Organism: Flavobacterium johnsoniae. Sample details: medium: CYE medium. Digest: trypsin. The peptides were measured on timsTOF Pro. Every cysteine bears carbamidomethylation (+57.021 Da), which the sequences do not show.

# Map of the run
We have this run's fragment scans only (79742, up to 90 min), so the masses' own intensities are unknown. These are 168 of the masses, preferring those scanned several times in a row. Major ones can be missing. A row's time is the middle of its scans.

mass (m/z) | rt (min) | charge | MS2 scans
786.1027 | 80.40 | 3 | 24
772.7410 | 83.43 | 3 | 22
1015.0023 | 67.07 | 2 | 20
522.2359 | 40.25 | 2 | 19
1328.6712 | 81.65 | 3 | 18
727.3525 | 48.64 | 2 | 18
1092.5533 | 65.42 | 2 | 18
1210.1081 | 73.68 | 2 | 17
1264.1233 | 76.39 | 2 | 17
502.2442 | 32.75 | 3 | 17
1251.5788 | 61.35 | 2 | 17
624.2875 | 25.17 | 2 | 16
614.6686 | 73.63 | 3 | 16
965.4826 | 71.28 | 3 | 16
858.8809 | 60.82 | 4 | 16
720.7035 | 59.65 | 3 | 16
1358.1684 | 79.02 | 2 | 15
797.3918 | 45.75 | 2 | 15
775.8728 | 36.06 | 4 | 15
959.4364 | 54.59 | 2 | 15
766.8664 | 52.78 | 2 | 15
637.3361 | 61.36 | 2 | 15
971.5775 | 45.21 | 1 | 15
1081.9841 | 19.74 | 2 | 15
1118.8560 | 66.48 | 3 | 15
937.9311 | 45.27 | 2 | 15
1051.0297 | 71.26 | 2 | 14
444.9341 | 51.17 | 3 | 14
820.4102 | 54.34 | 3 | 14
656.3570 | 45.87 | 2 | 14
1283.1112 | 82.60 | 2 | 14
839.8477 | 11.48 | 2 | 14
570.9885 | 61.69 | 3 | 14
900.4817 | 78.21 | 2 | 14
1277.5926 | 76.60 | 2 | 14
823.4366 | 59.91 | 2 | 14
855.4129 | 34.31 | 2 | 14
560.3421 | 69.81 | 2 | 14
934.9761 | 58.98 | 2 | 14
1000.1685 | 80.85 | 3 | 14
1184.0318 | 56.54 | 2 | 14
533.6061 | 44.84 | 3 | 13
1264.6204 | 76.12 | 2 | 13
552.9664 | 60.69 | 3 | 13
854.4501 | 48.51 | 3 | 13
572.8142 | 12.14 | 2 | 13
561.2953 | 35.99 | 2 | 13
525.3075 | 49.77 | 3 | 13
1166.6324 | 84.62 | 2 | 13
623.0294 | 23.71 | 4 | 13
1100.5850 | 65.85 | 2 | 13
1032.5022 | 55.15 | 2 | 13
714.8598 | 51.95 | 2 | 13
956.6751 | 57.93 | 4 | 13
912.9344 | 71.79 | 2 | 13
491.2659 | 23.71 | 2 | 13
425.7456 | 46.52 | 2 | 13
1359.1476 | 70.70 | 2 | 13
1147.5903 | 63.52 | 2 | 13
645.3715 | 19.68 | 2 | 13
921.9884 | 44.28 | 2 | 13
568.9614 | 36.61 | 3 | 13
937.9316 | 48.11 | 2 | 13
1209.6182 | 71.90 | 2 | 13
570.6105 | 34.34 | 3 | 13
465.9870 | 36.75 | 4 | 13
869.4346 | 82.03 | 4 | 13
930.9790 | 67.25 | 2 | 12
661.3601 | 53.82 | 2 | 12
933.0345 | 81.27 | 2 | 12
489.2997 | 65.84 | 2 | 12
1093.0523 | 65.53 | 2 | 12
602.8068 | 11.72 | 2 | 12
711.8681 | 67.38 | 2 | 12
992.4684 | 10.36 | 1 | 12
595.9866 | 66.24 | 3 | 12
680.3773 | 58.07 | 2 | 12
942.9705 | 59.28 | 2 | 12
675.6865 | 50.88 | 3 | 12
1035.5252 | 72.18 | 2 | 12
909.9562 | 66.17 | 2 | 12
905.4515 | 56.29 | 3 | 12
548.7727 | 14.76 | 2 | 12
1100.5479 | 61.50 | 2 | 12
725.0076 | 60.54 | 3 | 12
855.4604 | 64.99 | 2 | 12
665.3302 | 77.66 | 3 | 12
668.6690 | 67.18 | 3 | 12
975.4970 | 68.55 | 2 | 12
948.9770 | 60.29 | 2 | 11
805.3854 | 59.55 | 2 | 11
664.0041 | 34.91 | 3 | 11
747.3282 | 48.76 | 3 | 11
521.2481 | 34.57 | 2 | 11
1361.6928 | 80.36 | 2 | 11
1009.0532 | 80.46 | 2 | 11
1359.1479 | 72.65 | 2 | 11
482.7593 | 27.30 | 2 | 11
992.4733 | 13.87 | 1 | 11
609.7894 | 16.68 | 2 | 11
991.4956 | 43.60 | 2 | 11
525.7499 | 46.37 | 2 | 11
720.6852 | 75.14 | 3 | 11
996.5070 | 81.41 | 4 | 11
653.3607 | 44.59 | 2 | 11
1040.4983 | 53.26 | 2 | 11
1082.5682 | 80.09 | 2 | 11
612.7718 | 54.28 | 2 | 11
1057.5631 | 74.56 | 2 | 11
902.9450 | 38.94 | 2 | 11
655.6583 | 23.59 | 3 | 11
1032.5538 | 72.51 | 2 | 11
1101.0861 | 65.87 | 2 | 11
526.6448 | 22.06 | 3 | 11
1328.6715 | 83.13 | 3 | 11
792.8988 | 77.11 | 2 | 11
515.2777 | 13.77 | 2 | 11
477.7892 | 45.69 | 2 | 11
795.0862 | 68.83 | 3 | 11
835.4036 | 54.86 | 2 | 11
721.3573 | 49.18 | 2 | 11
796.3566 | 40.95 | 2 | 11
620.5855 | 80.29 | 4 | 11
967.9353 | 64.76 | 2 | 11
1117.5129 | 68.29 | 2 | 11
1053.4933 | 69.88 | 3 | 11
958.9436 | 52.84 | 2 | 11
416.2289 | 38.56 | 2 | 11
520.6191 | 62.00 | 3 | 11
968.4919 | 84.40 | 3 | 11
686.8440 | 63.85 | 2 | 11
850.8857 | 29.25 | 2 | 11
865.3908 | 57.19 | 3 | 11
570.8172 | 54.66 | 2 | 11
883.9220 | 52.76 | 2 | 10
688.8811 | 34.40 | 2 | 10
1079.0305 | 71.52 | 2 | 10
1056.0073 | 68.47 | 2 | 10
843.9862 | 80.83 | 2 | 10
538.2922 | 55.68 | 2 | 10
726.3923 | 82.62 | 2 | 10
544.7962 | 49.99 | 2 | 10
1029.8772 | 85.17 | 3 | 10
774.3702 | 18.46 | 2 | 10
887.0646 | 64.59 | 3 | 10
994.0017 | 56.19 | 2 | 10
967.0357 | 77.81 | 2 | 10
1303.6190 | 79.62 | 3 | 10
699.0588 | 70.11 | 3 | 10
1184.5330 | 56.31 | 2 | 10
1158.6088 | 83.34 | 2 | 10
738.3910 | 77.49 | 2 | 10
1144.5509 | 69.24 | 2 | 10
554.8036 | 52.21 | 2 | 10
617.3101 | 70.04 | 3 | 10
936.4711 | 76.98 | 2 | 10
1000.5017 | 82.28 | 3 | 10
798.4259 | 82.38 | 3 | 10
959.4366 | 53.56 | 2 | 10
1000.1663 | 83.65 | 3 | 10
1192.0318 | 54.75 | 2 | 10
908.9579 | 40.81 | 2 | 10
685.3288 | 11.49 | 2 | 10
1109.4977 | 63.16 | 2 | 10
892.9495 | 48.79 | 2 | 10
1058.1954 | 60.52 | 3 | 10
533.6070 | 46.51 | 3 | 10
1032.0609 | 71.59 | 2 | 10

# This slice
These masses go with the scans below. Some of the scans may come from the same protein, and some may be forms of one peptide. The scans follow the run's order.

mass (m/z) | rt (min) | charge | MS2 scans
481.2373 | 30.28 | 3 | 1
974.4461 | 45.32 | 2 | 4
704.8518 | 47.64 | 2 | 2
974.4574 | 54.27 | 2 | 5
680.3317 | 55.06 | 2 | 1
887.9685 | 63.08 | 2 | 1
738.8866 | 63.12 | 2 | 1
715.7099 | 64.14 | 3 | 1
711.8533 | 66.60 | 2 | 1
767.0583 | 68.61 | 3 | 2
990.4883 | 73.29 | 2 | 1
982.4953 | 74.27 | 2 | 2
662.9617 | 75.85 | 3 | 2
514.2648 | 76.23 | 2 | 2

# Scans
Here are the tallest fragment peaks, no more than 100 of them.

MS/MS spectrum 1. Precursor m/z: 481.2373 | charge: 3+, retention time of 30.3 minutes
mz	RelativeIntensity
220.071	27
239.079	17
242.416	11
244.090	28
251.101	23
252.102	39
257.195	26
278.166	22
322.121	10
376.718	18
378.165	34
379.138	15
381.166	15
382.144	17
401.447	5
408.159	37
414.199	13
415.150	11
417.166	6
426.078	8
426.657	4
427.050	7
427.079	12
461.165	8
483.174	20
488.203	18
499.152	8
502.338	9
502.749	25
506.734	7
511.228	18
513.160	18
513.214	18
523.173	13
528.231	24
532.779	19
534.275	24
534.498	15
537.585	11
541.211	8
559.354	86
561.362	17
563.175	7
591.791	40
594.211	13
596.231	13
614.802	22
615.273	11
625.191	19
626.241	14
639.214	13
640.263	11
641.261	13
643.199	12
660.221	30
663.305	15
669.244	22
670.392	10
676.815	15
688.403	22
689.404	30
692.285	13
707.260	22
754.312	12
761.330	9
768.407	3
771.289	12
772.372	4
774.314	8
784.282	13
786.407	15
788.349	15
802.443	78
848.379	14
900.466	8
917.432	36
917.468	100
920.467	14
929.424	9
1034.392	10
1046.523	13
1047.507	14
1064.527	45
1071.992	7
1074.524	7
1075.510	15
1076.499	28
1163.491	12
What each peak is: 257.195 = y2-H2O+, 378.165 = b3+, 414.199 = int(EGNI), 502.338 = y4+, 532.779 = y9++, 559.354 = y5+, 640.263 = b5+, 663.305 = y11-NH3++, 670.392 = y6-H2O+, 688.403 = y6+, 754.312 = b6+, 802.443 = y7+, 917.468 = y8+, 1046.523 = y9-H2O+, 1047.507 = y9-NH3+, 1064.527 = y9+
Candidate sequences:
* VDYFDNEGNIKK (prob. 0.99)

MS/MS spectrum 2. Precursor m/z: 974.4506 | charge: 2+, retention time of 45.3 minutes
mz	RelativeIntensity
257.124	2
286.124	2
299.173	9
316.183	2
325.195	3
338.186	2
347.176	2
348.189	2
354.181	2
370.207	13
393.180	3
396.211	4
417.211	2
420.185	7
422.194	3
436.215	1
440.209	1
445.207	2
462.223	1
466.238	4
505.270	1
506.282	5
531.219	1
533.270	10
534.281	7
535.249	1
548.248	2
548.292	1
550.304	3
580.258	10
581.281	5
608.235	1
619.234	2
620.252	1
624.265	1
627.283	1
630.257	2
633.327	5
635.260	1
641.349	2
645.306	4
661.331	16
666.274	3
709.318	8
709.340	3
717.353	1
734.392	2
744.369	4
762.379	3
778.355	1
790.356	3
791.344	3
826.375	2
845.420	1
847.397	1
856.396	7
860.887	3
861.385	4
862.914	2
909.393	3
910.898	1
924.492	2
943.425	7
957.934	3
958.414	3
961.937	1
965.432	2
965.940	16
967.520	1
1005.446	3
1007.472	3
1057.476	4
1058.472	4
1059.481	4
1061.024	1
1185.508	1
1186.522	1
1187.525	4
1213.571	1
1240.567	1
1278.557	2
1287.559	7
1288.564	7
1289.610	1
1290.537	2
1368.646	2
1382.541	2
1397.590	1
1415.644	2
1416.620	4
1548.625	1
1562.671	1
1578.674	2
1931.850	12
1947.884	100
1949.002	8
What each peak is: 257.124 = int(NAA), 299.173 = b3+, 338.186 = y2+, 370.207 = b4+, 393.180 = int(YQT), 420.185 = int(NAAY), 466.238 = y4+, 533.270 = b5+, 661.331 = b6+, 709.318 = y6+, 744.369 = b7-H2O+, 762.379 = b7+, 856.396 = y7+, 860.887 = y15++, 861.385 = y15++ 13C, 909.393 = y16-NH3++, 943.425 = y8+, 965.432 = prec-H2O++, 965.940 = prec-NH3++, 1005.446 = b9+, 1057.476 = y9+, 1058.472 = y9+ 13C, 1059.481 = y9+ 13C2, 1186.522 = y10+, 1287.559 = y11+, 1288.564 = y11+ 13C, 1397.590 = y12-H2O+, 1415.644 = y12+, 1578.674 = y13+, 1947.884 = prec+
Candidate sequences:
* INAAYQTENSFQDAGYR (prob. 0.99)

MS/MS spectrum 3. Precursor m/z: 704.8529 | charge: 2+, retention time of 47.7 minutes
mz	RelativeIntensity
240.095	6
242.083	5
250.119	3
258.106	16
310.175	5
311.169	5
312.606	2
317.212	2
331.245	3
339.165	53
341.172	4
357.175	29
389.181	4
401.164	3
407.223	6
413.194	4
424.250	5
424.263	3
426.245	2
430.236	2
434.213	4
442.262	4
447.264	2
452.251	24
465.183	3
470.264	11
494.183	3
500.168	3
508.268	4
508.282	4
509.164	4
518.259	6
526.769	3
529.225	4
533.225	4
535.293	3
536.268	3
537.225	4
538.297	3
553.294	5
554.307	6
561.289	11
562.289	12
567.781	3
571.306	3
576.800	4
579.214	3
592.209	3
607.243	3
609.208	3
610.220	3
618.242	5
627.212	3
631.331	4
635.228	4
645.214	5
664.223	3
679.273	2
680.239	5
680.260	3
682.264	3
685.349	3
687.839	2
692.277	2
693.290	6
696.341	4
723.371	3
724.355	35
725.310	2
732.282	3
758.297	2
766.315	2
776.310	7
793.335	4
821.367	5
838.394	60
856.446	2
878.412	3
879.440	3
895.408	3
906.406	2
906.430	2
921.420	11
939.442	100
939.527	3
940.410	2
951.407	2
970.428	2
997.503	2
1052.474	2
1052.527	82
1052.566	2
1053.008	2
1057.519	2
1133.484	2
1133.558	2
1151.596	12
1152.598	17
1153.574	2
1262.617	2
What each peak is: 240.095 = b2-H2O+, 258.106 = b2+, 339.165 = b3-H2O+, 357.175 = b3+, 452.251 = b4-H2O+, 470.264 = b4+, 518.259 = y9-NH3++, 526.769 = y9++, 553.294 = b5-H2O+, 561.289 = y5+, 567.781 = y10-NH3++, 571.306 = b5+, 631.331 = y11-H2O++, 685.349 = b6+, 696.341 = prec-NH3++, 724.355 = y6+, 821.367 = y7-NH3+, 838.394 = y7+, 921.420 = y8-H2O+, 939.442 = y8+, 1052.527 = y9+, 1151.596 = y10+, 1262.617 = y11-NH3+
Candidate sequences:
* EQVITNYDDALK (prob. 0.99)

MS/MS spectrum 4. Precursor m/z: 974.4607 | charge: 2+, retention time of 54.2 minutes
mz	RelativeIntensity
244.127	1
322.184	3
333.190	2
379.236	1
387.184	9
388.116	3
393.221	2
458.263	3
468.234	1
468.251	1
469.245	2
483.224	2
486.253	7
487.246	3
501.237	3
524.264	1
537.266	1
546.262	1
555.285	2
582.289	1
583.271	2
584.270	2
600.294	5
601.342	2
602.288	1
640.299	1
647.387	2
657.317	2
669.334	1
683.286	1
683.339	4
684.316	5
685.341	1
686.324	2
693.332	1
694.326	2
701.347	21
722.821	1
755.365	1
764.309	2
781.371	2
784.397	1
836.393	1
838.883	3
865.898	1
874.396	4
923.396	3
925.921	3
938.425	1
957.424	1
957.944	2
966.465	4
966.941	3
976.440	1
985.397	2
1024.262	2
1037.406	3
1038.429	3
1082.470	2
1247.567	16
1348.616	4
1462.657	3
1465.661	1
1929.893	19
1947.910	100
What each peak is: 322.184 = y2+, 387.184 = b4+, 393.221 = y3+, 458.263 = a5+, 468.251 = b5-H2O+, 486.253 = b5+, 582.289 = b6-H2O+, 583.271 = b6-NH3+, 600.294 = b6+, 683.339 = b7-H2O+, 684.316 = b7-NH3+, 693.332 = y6+, 701.347 = b7+, 722.821 = y13-H2O++, 781.371 = y14++, 838.883 = y15++, 865.898 = y16-NH3++, 874.396 = y16++, 1247.567 = y11+, 1348.616 = y12+, 1462.657 = y13+, 1947.910 = prec+
Candidate sequences:
* VTADVNTPLDDNDNAAFR (prob. 0.99)

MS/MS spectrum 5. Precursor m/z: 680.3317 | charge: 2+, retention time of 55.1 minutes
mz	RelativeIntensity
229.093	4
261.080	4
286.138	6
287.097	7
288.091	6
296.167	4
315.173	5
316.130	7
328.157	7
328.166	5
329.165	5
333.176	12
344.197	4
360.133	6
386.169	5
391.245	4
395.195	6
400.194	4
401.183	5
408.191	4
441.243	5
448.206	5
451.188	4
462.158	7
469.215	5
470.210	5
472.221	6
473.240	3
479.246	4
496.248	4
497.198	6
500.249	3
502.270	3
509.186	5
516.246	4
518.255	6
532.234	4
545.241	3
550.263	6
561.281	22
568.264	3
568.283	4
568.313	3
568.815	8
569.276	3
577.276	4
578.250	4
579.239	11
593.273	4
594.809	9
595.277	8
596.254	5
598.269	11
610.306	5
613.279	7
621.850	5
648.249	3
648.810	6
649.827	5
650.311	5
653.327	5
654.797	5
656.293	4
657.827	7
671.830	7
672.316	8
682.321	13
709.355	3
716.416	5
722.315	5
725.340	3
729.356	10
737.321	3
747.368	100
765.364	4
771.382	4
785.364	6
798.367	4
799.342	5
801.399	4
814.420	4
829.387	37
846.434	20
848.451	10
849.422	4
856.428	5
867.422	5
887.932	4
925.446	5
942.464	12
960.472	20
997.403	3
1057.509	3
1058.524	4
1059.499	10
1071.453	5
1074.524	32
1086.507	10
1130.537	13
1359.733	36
What each peak is: 286.138 = b3+, 333.176 = y3+, 400.194 = int(NVW), 441.243 = int(INNV), 448.206 = y4+, 472.221 = y8-NH3++, 497.198 = b5-NH3+, 561.281 = y5+, 595.277 = b6-H2O+, 671.830 = prec-NH3++, 729.356 = y6-H2O+, 747.368 = y6+, 846.434 = y7+, 942.464 = y8-H2O+, 960.472 = y8+, 1057.509 = y9-NH3+, 1074.524 = y9+
Candidate sequences:
* GDINNVWLDEGK (prob. 0.99)

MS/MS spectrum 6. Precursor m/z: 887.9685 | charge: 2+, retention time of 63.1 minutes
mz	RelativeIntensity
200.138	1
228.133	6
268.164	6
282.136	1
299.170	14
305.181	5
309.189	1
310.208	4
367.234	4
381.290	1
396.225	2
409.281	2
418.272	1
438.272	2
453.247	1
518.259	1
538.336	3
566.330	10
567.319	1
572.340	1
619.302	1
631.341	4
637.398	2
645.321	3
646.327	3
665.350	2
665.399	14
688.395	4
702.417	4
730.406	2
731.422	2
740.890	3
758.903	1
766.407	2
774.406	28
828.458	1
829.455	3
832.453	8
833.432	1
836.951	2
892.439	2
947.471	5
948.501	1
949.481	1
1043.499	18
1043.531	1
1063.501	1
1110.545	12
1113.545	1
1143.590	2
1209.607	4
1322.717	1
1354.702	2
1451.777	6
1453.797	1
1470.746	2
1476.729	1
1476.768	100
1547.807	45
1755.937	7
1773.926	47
What each peak is: 200.138 = a2+, 228.133 = b2+, 268.164 = int(PGL), 299.170 = b3+, 305.181 = y3+, 367.234 = int(PGLV), 396.225 = b4+, 418.272 = y4+, 453.247 = b5+, 538.336 = a6+, 566.330 = b6+, 637.398 = a7+, 645.321 = int(PGLVYD), 665.399 = b7+, 688.395 = y7+, 774.406 = y16++, 828.458 = b8+, 832.453 = y9+, 947.471 = y10+, 1110.545 = y11+, 1209.607 = y12+, 1322.717 = y13+, 1470.746 = b15+, 1476.768 = y15+, 1547.807 = y16+
Candidate sequences:
* NIAPGLVYDGSGNVIGTK (prob. 0.99)
Apparently also in the isolation window: TGYPVLVPVNDPTGDTK (2+), giving 518.259 = b5+, 631.341 = b6+, 1043.499 = y10+, 1451.777 = y14+

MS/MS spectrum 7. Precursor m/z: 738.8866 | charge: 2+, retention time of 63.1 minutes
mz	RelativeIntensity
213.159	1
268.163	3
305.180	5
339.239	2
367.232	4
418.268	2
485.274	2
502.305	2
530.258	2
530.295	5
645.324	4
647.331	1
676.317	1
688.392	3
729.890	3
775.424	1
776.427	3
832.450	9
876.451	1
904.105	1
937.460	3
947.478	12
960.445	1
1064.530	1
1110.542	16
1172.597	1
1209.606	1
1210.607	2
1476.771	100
Relative to scan 6, the neutral mass is about 298.16 Da lighter. Shared peaks include scan 6's y3+, y4+, y7+, y9+, y10+, y11+ and y12+. Moved by the same mass: that scan's b6+ to 268.163 (b3+ here), b7+ to 367.232 (b4+ here), b8+ to 530.295 (b5+ here), b15+ to 1172.597 (b12+ here).
What each peak is: 268.163 = b3+, 305.180 = y3+, 339.239 = a4+, 367.232 = b4+, 418.268 = y4+, 530.295 = b5+, 645.324 = b6+, 688.392 = y7+, 729.890 = prec-H2O++, 775.424 = y8+, 832.450 = y9+, 947.478 = y10+, 960.445 = b10+, 1110.542 = y11+, 1172.597 = b12+, 1209.606 = y12+, 1476.771 = prec+
Candidate sequences:
* PGLVYDGSGNVIGTK (prob. 0.99)

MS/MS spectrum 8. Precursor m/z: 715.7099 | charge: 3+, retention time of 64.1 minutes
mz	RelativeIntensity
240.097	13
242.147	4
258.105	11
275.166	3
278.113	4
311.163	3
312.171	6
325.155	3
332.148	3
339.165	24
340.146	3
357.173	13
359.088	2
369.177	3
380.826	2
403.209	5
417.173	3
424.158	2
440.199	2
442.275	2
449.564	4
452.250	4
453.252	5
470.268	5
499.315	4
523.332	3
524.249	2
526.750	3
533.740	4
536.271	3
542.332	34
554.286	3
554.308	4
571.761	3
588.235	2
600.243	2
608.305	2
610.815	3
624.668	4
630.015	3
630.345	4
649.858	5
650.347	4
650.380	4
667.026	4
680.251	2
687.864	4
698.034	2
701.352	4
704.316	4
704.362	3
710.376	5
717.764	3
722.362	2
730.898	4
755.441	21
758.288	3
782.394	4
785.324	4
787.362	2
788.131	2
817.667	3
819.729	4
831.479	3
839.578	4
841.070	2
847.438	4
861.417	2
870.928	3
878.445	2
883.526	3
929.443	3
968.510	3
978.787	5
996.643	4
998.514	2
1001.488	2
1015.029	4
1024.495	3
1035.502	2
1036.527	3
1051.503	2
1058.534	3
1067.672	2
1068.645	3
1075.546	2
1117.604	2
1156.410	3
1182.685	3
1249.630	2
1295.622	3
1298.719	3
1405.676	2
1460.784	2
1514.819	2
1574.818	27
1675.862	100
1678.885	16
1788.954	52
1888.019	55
Against scan 3, this peptide measures about 736.42 Da heavier. Shared peaks include that scan's b2+, b3+ and b4+. Moved by the same mass: that scan's y6+ to 1460.784 (y13+ here), y7+ to 1574.818 (y14+ here), y8+ to 1675.862 (y15+ here), y9+ to 1788.954 (y16+ here), y10+ to 1888.019 (y17+ here).
What each peak is: 240.097 = b2-H2O+, 258.105 = b2+, 275.166 = y2+, 278.113 = int(NY), 339.165 = b3-H2O+, 340.146 = b3-NH3+, 357.173 = b3+, 442.275 = y8++, 452.250 = b4-H2O+, 470.268 = b4+, 542.332 = y5+, 554.286 = b5-NH3+, 630.015 = y17+++, 630.345 = y17+++ 13C, 730.898 = y13++, 755.441 = y7+, 870.928 = b16-NH3++, 883.526 = y8+, 1067.672 = y10+, 1182.685 = y11+, 1460.784 = y13+, 1574.818 = y14+, 1675.862 = y15+, 1788.954 = y16+, 1888.019 = y17+
Candidate sequences:
* EQVITNYDDALKNVPGIQK (prob. 0.99)

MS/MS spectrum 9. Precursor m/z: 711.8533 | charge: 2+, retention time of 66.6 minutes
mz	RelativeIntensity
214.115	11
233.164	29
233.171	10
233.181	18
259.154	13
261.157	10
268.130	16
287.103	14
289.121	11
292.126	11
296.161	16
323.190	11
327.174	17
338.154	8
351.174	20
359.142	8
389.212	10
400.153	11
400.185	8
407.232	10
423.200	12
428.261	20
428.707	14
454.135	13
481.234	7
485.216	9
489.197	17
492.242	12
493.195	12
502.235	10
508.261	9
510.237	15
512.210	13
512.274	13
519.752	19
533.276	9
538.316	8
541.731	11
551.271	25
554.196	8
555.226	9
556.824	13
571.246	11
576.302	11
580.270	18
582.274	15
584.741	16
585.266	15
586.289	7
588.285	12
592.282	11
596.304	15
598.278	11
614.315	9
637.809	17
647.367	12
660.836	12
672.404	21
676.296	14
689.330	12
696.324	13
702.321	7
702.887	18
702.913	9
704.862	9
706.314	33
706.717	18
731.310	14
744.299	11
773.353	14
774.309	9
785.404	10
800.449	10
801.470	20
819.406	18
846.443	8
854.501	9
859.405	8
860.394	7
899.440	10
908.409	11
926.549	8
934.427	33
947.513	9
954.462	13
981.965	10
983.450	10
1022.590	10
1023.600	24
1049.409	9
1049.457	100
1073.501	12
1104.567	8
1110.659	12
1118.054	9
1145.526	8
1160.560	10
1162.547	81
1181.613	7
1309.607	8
What each peak is: 233.164 = a2+, 261.157 = b2+, 586.289 = b5-H2O+, 592.282 = y5+, 706.314 = y6+, 819.406 = y7+, 934.427 = y8+, 1049.457 = y9+, 1145.526 = y10-NH3+, 1162.547 = y10+, 1309.607 = y11+
Candidate sequences:
* IFIDDLNNAMEK (prob. 0.99)

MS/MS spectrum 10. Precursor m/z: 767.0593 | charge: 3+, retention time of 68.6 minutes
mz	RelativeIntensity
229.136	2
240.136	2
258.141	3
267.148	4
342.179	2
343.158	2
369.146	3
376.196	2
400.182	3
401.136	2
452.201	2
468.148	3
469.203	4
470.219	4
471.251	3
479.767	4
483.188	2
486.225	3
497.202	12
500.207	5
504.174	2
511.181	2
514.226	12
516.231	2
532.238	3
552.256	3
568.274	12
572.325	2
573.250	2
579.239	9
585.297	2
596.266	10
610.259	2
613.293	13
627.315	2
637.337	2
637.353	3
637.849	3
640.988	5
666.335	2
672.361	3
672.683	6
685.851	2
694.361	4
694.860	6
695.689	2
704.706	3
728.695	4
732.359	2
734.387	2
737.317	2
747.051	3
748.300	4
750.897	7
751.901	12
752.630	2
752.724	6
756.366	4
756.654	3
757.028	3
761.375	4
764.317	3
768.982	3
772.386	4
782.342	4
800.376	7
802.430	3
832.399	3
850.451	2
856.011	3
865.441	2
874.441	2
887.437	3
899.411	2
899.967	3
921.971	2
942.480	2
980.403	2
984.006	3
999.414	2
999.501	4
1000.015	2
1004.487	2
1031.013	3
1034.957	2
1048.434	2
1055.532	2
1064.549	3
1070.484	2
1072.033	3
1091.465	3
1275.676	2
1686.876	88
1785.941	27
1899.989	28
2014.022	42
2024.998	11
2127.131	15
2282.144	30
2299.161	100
Against scan 5, the neutral mass is about 939.51 Da heavier. Moved by the same mass: scan 5's y6+ to 1686.876 (y14+ here), y7+ to 1785.941 (y15+ here), y8+ to 1899.989 (y16+ here), y9+ to 2014.022 (y17+ here).
What each peak is: 258.141 = a3+, 342.179 = int(INN), 400.182 = b4+, 471.251 = y8-NH3++, 479.767 = y8++, 497.202 = b5-NH3+, 514.226 = b5+, 572.325 = y10++, 585.297 = a6+, 596.266 = b6-NH3+, 613.293 = b6+, 685.851 = y12-NH3++, 694.361 = y12++, 694.860 = y12++ 13C, 750.897 = y13++, 761.375 = prec-NH3+++, 782.342 = b7-NH3+, 802.430 = y7+, 1686.876 = y14+, 1785.941 = y15+, 1899.989 = y16+, 2014.022 = y17+, 2127.131 = y18+, 2299.161 = prec+
Candidate sequences:
* GDINNVWLDEGKRPFWAGPK (prob. 0.99)

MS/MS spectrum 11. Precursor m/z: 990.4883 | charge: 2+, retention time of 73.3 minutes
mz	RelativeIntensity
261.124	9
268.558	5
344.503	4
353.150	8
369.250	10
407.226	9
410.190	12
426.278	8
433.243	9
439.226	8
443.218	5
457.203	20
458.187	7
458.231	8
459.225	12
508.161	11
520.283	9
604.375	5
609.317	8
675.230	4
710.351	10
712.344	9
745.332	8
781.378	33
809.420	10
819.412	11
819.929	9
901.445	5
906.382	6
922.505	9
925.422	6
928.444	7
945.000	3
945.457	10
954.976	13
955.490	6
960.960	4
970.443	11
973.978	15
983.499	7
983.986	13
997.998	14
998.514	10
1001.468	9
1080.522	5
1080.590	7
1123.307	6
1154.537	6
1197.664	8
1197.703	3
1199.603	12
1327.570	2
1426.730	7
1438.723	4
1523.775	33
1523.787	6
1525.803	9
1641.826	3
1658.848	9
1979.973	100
What each peak is: 407.226 = y3+, 457.203 = b4+, 710.351 = y6+, 781.378 = b7+, 809.420 = y7+, 819.412 = y14++, 922.505 = y8+, 1154.537 = b10-NH3+, 1199.603 = y10+, 1426.730 = y12+, 1523.775 = y13+, 1979.973 = prec+
Candidate sequences:
* NVENPQVYNIVSSELM[Oxidation]K (prob. 0.99)

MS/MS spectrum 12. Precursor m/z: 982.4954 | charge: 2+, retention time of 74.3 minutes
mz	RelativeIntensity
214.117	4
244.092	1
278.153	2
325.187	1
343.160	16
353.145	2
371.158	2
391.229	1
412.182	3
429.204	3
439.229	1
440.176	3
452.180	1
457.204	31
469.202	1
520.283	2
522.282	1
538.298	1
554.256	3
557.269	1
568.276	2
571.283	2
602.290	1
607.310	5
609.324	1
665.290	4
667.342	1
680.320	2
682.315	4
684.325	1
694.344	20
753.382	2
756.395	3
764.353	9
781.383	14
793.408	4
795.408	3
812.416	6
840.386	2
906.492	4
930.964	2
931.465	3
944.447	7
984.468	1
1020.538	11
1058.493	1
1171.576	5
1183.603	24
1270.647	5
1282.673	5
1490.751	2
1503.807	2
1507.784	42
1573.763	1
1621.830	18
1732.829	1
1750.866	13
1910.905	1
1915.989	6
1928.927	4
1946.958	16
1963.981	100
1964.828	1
Relative to scan 11, the neutral mass is about 15.99 Da lighter. Recurring here: scan 11's b4+ and b7+. Shifted by that mass: scan 11's y10+ to 1183.603, y13+ to 1507.784.
What each peak is: 214.117 = b2+, 244.092 = int(EN), 278.153 = y2+, 325.187 = int(PQV), 343.160 = b3+, 439.229 = int(NPQV), 440.176 = b4-NH3+, 457.204 = b4+, 469.202 = int(ENPQ), 520.283 = y4+, 554.256 = b5+, 602.290 = int(PQVYN), 607.310 = y5+, 665.290 = b6-NH3+, 682.315 = b6+, 694.344 = y6+, 764.353 = b7-NH3+, 781.383 = b7+, 793.408 = y7+, 906.492 = y8+, 944.447 = b8+, 1020.538 = y9+, 1058.493 = b9+, 1171.576 = b10+, 1183.603 = y10+, 1270.647 = b11+, 1282.673 = y11+, 1490.751 = y13-NH3+, 1507.784 = y13+, 1573.763 = b14+, 1621.830 = y14+, 1750.866 = y15+, 1963.981 = prec+
Candidate sequences:
* NVENPQVYNIVSSELMK (prob. 0.99)

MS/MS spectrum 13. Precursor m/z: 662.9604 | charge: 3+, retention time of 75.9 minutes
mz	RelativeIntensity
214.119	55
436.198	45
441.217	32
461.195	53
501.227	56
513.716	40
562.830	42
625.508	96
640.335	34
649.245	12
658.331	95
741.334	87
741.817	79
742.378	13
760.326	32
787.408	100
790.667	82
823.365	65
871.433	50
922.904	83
What each peak is: 214.119 = b3+, 640.335 = y5+, 741.334 = y11++, 787.408 = y6+, 922.904 = y14++
Candidate sequences:
* AAAEYFMDDWFENHLK (prob. 0.90)

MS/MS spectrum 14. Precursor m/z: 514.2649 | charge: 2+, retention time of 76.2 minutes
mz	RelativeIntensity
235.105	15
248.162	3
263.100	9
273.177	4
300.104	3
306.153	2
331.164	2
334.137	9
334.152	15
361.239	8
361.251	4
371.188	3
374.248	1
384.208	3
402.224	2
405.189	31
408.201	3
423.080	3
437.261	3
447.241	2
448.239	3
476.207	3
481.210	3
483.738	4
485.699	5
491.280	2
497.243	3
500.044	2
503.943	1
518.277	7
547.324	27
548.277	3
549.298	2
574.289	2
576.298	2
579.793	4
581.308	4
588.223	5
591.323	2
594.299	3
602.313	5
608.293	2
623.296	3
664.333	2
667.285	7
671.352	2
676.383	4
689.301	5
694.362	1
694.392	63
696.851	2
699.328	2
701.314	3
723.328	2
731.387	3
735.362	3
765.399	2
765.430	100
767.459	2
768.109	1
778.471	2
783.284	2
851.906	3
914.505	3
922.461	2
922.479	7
What each peak is: 235.105 = a2+, 248.162 = y2+, 263.100 = b2+, 334.137 = b3+, 334.152 = int(FW), 361.239 = y3+, 447.241 = int(FWI), 448.239 = y7-NH3++, 481.210 = b4+, 518.277 = int(AFWI), 547.324 = y4+, 667.285 = b5+, 676.383 = y5-H2O+, 694.392 = y5+, 765.430 = y6+
Candidate sequences:
* DFAFWITK (prob. 0.99)

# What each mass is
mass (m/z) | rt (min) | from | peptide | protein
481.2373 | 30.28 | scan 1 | VDYFDNEGNIKK | TonB-dependent siderophore receptor (A5FHK9)
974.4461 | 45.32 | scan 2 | INAAYQTENSFQDAGYR | TonB-dependent siderophore receptor (A5FHK9)
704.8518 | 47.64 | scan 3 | EQVITNYDDALK | TonB-dependent siderophore receptor (A5FHK9)
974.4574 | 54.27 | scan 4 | VTADVNTPLDDNDNAAFR | TonB-dependent siderophore receptor (A5FHK9)
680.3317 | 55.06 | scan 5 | GDINNVWLDEGK | TonB-dependent siderophore receptor (A5FHK9)
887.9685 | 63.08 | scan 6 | NIAPGLVYDGSGNVIGTK | TonB-dependent siderophore receptor (A5FHK9)
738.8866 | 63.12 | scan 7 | PGLVYDGSGNVIGTK | TonB-dependent siderophore receptor (A5FHK9)
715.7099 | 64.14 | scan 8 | EQVITNYDDALKNVPGIQK | TonB-dependent siderophore receptor (A5FHK9)
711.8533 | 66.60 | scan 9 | IFIDDLNNAMEK | Peptidase E (A0A1M5FW51)
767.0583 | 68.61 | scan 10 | GDINNVWLDEGKRPFWAGPK | TonB-dependent siderophore receptor (A5FHK9)
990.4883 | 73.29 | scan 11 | NVENPQVYNIVSSELM[Oxidation]K | TonB-dependent siderophore receptor (A5FHK9)
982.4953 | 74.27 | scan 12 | NVENPQVYNIVSSELMK | TonB-dependent siderophore receptor (A5FHK9)
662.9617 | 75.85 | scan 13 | AAAEYFMDDWFENHLK | protein-tyrosine-phosphatase (A0A1M5JK53)
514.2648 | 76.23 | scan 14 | DFAFWITK | TonB-dependent siderophore receptor (A5FHK9)

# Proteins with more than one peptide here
- Scans 1, 2, 3, 4, 5, 6, 7, 8, 10, 11, 12 and 14: 11 peptides of TonB-dependent siderophore receptor (Fjoh_2282, A5FHK9). These scans cover residues 142-177, 272-306, 421-428, 542-553, 590-607 and 691-710 of its 809 residues.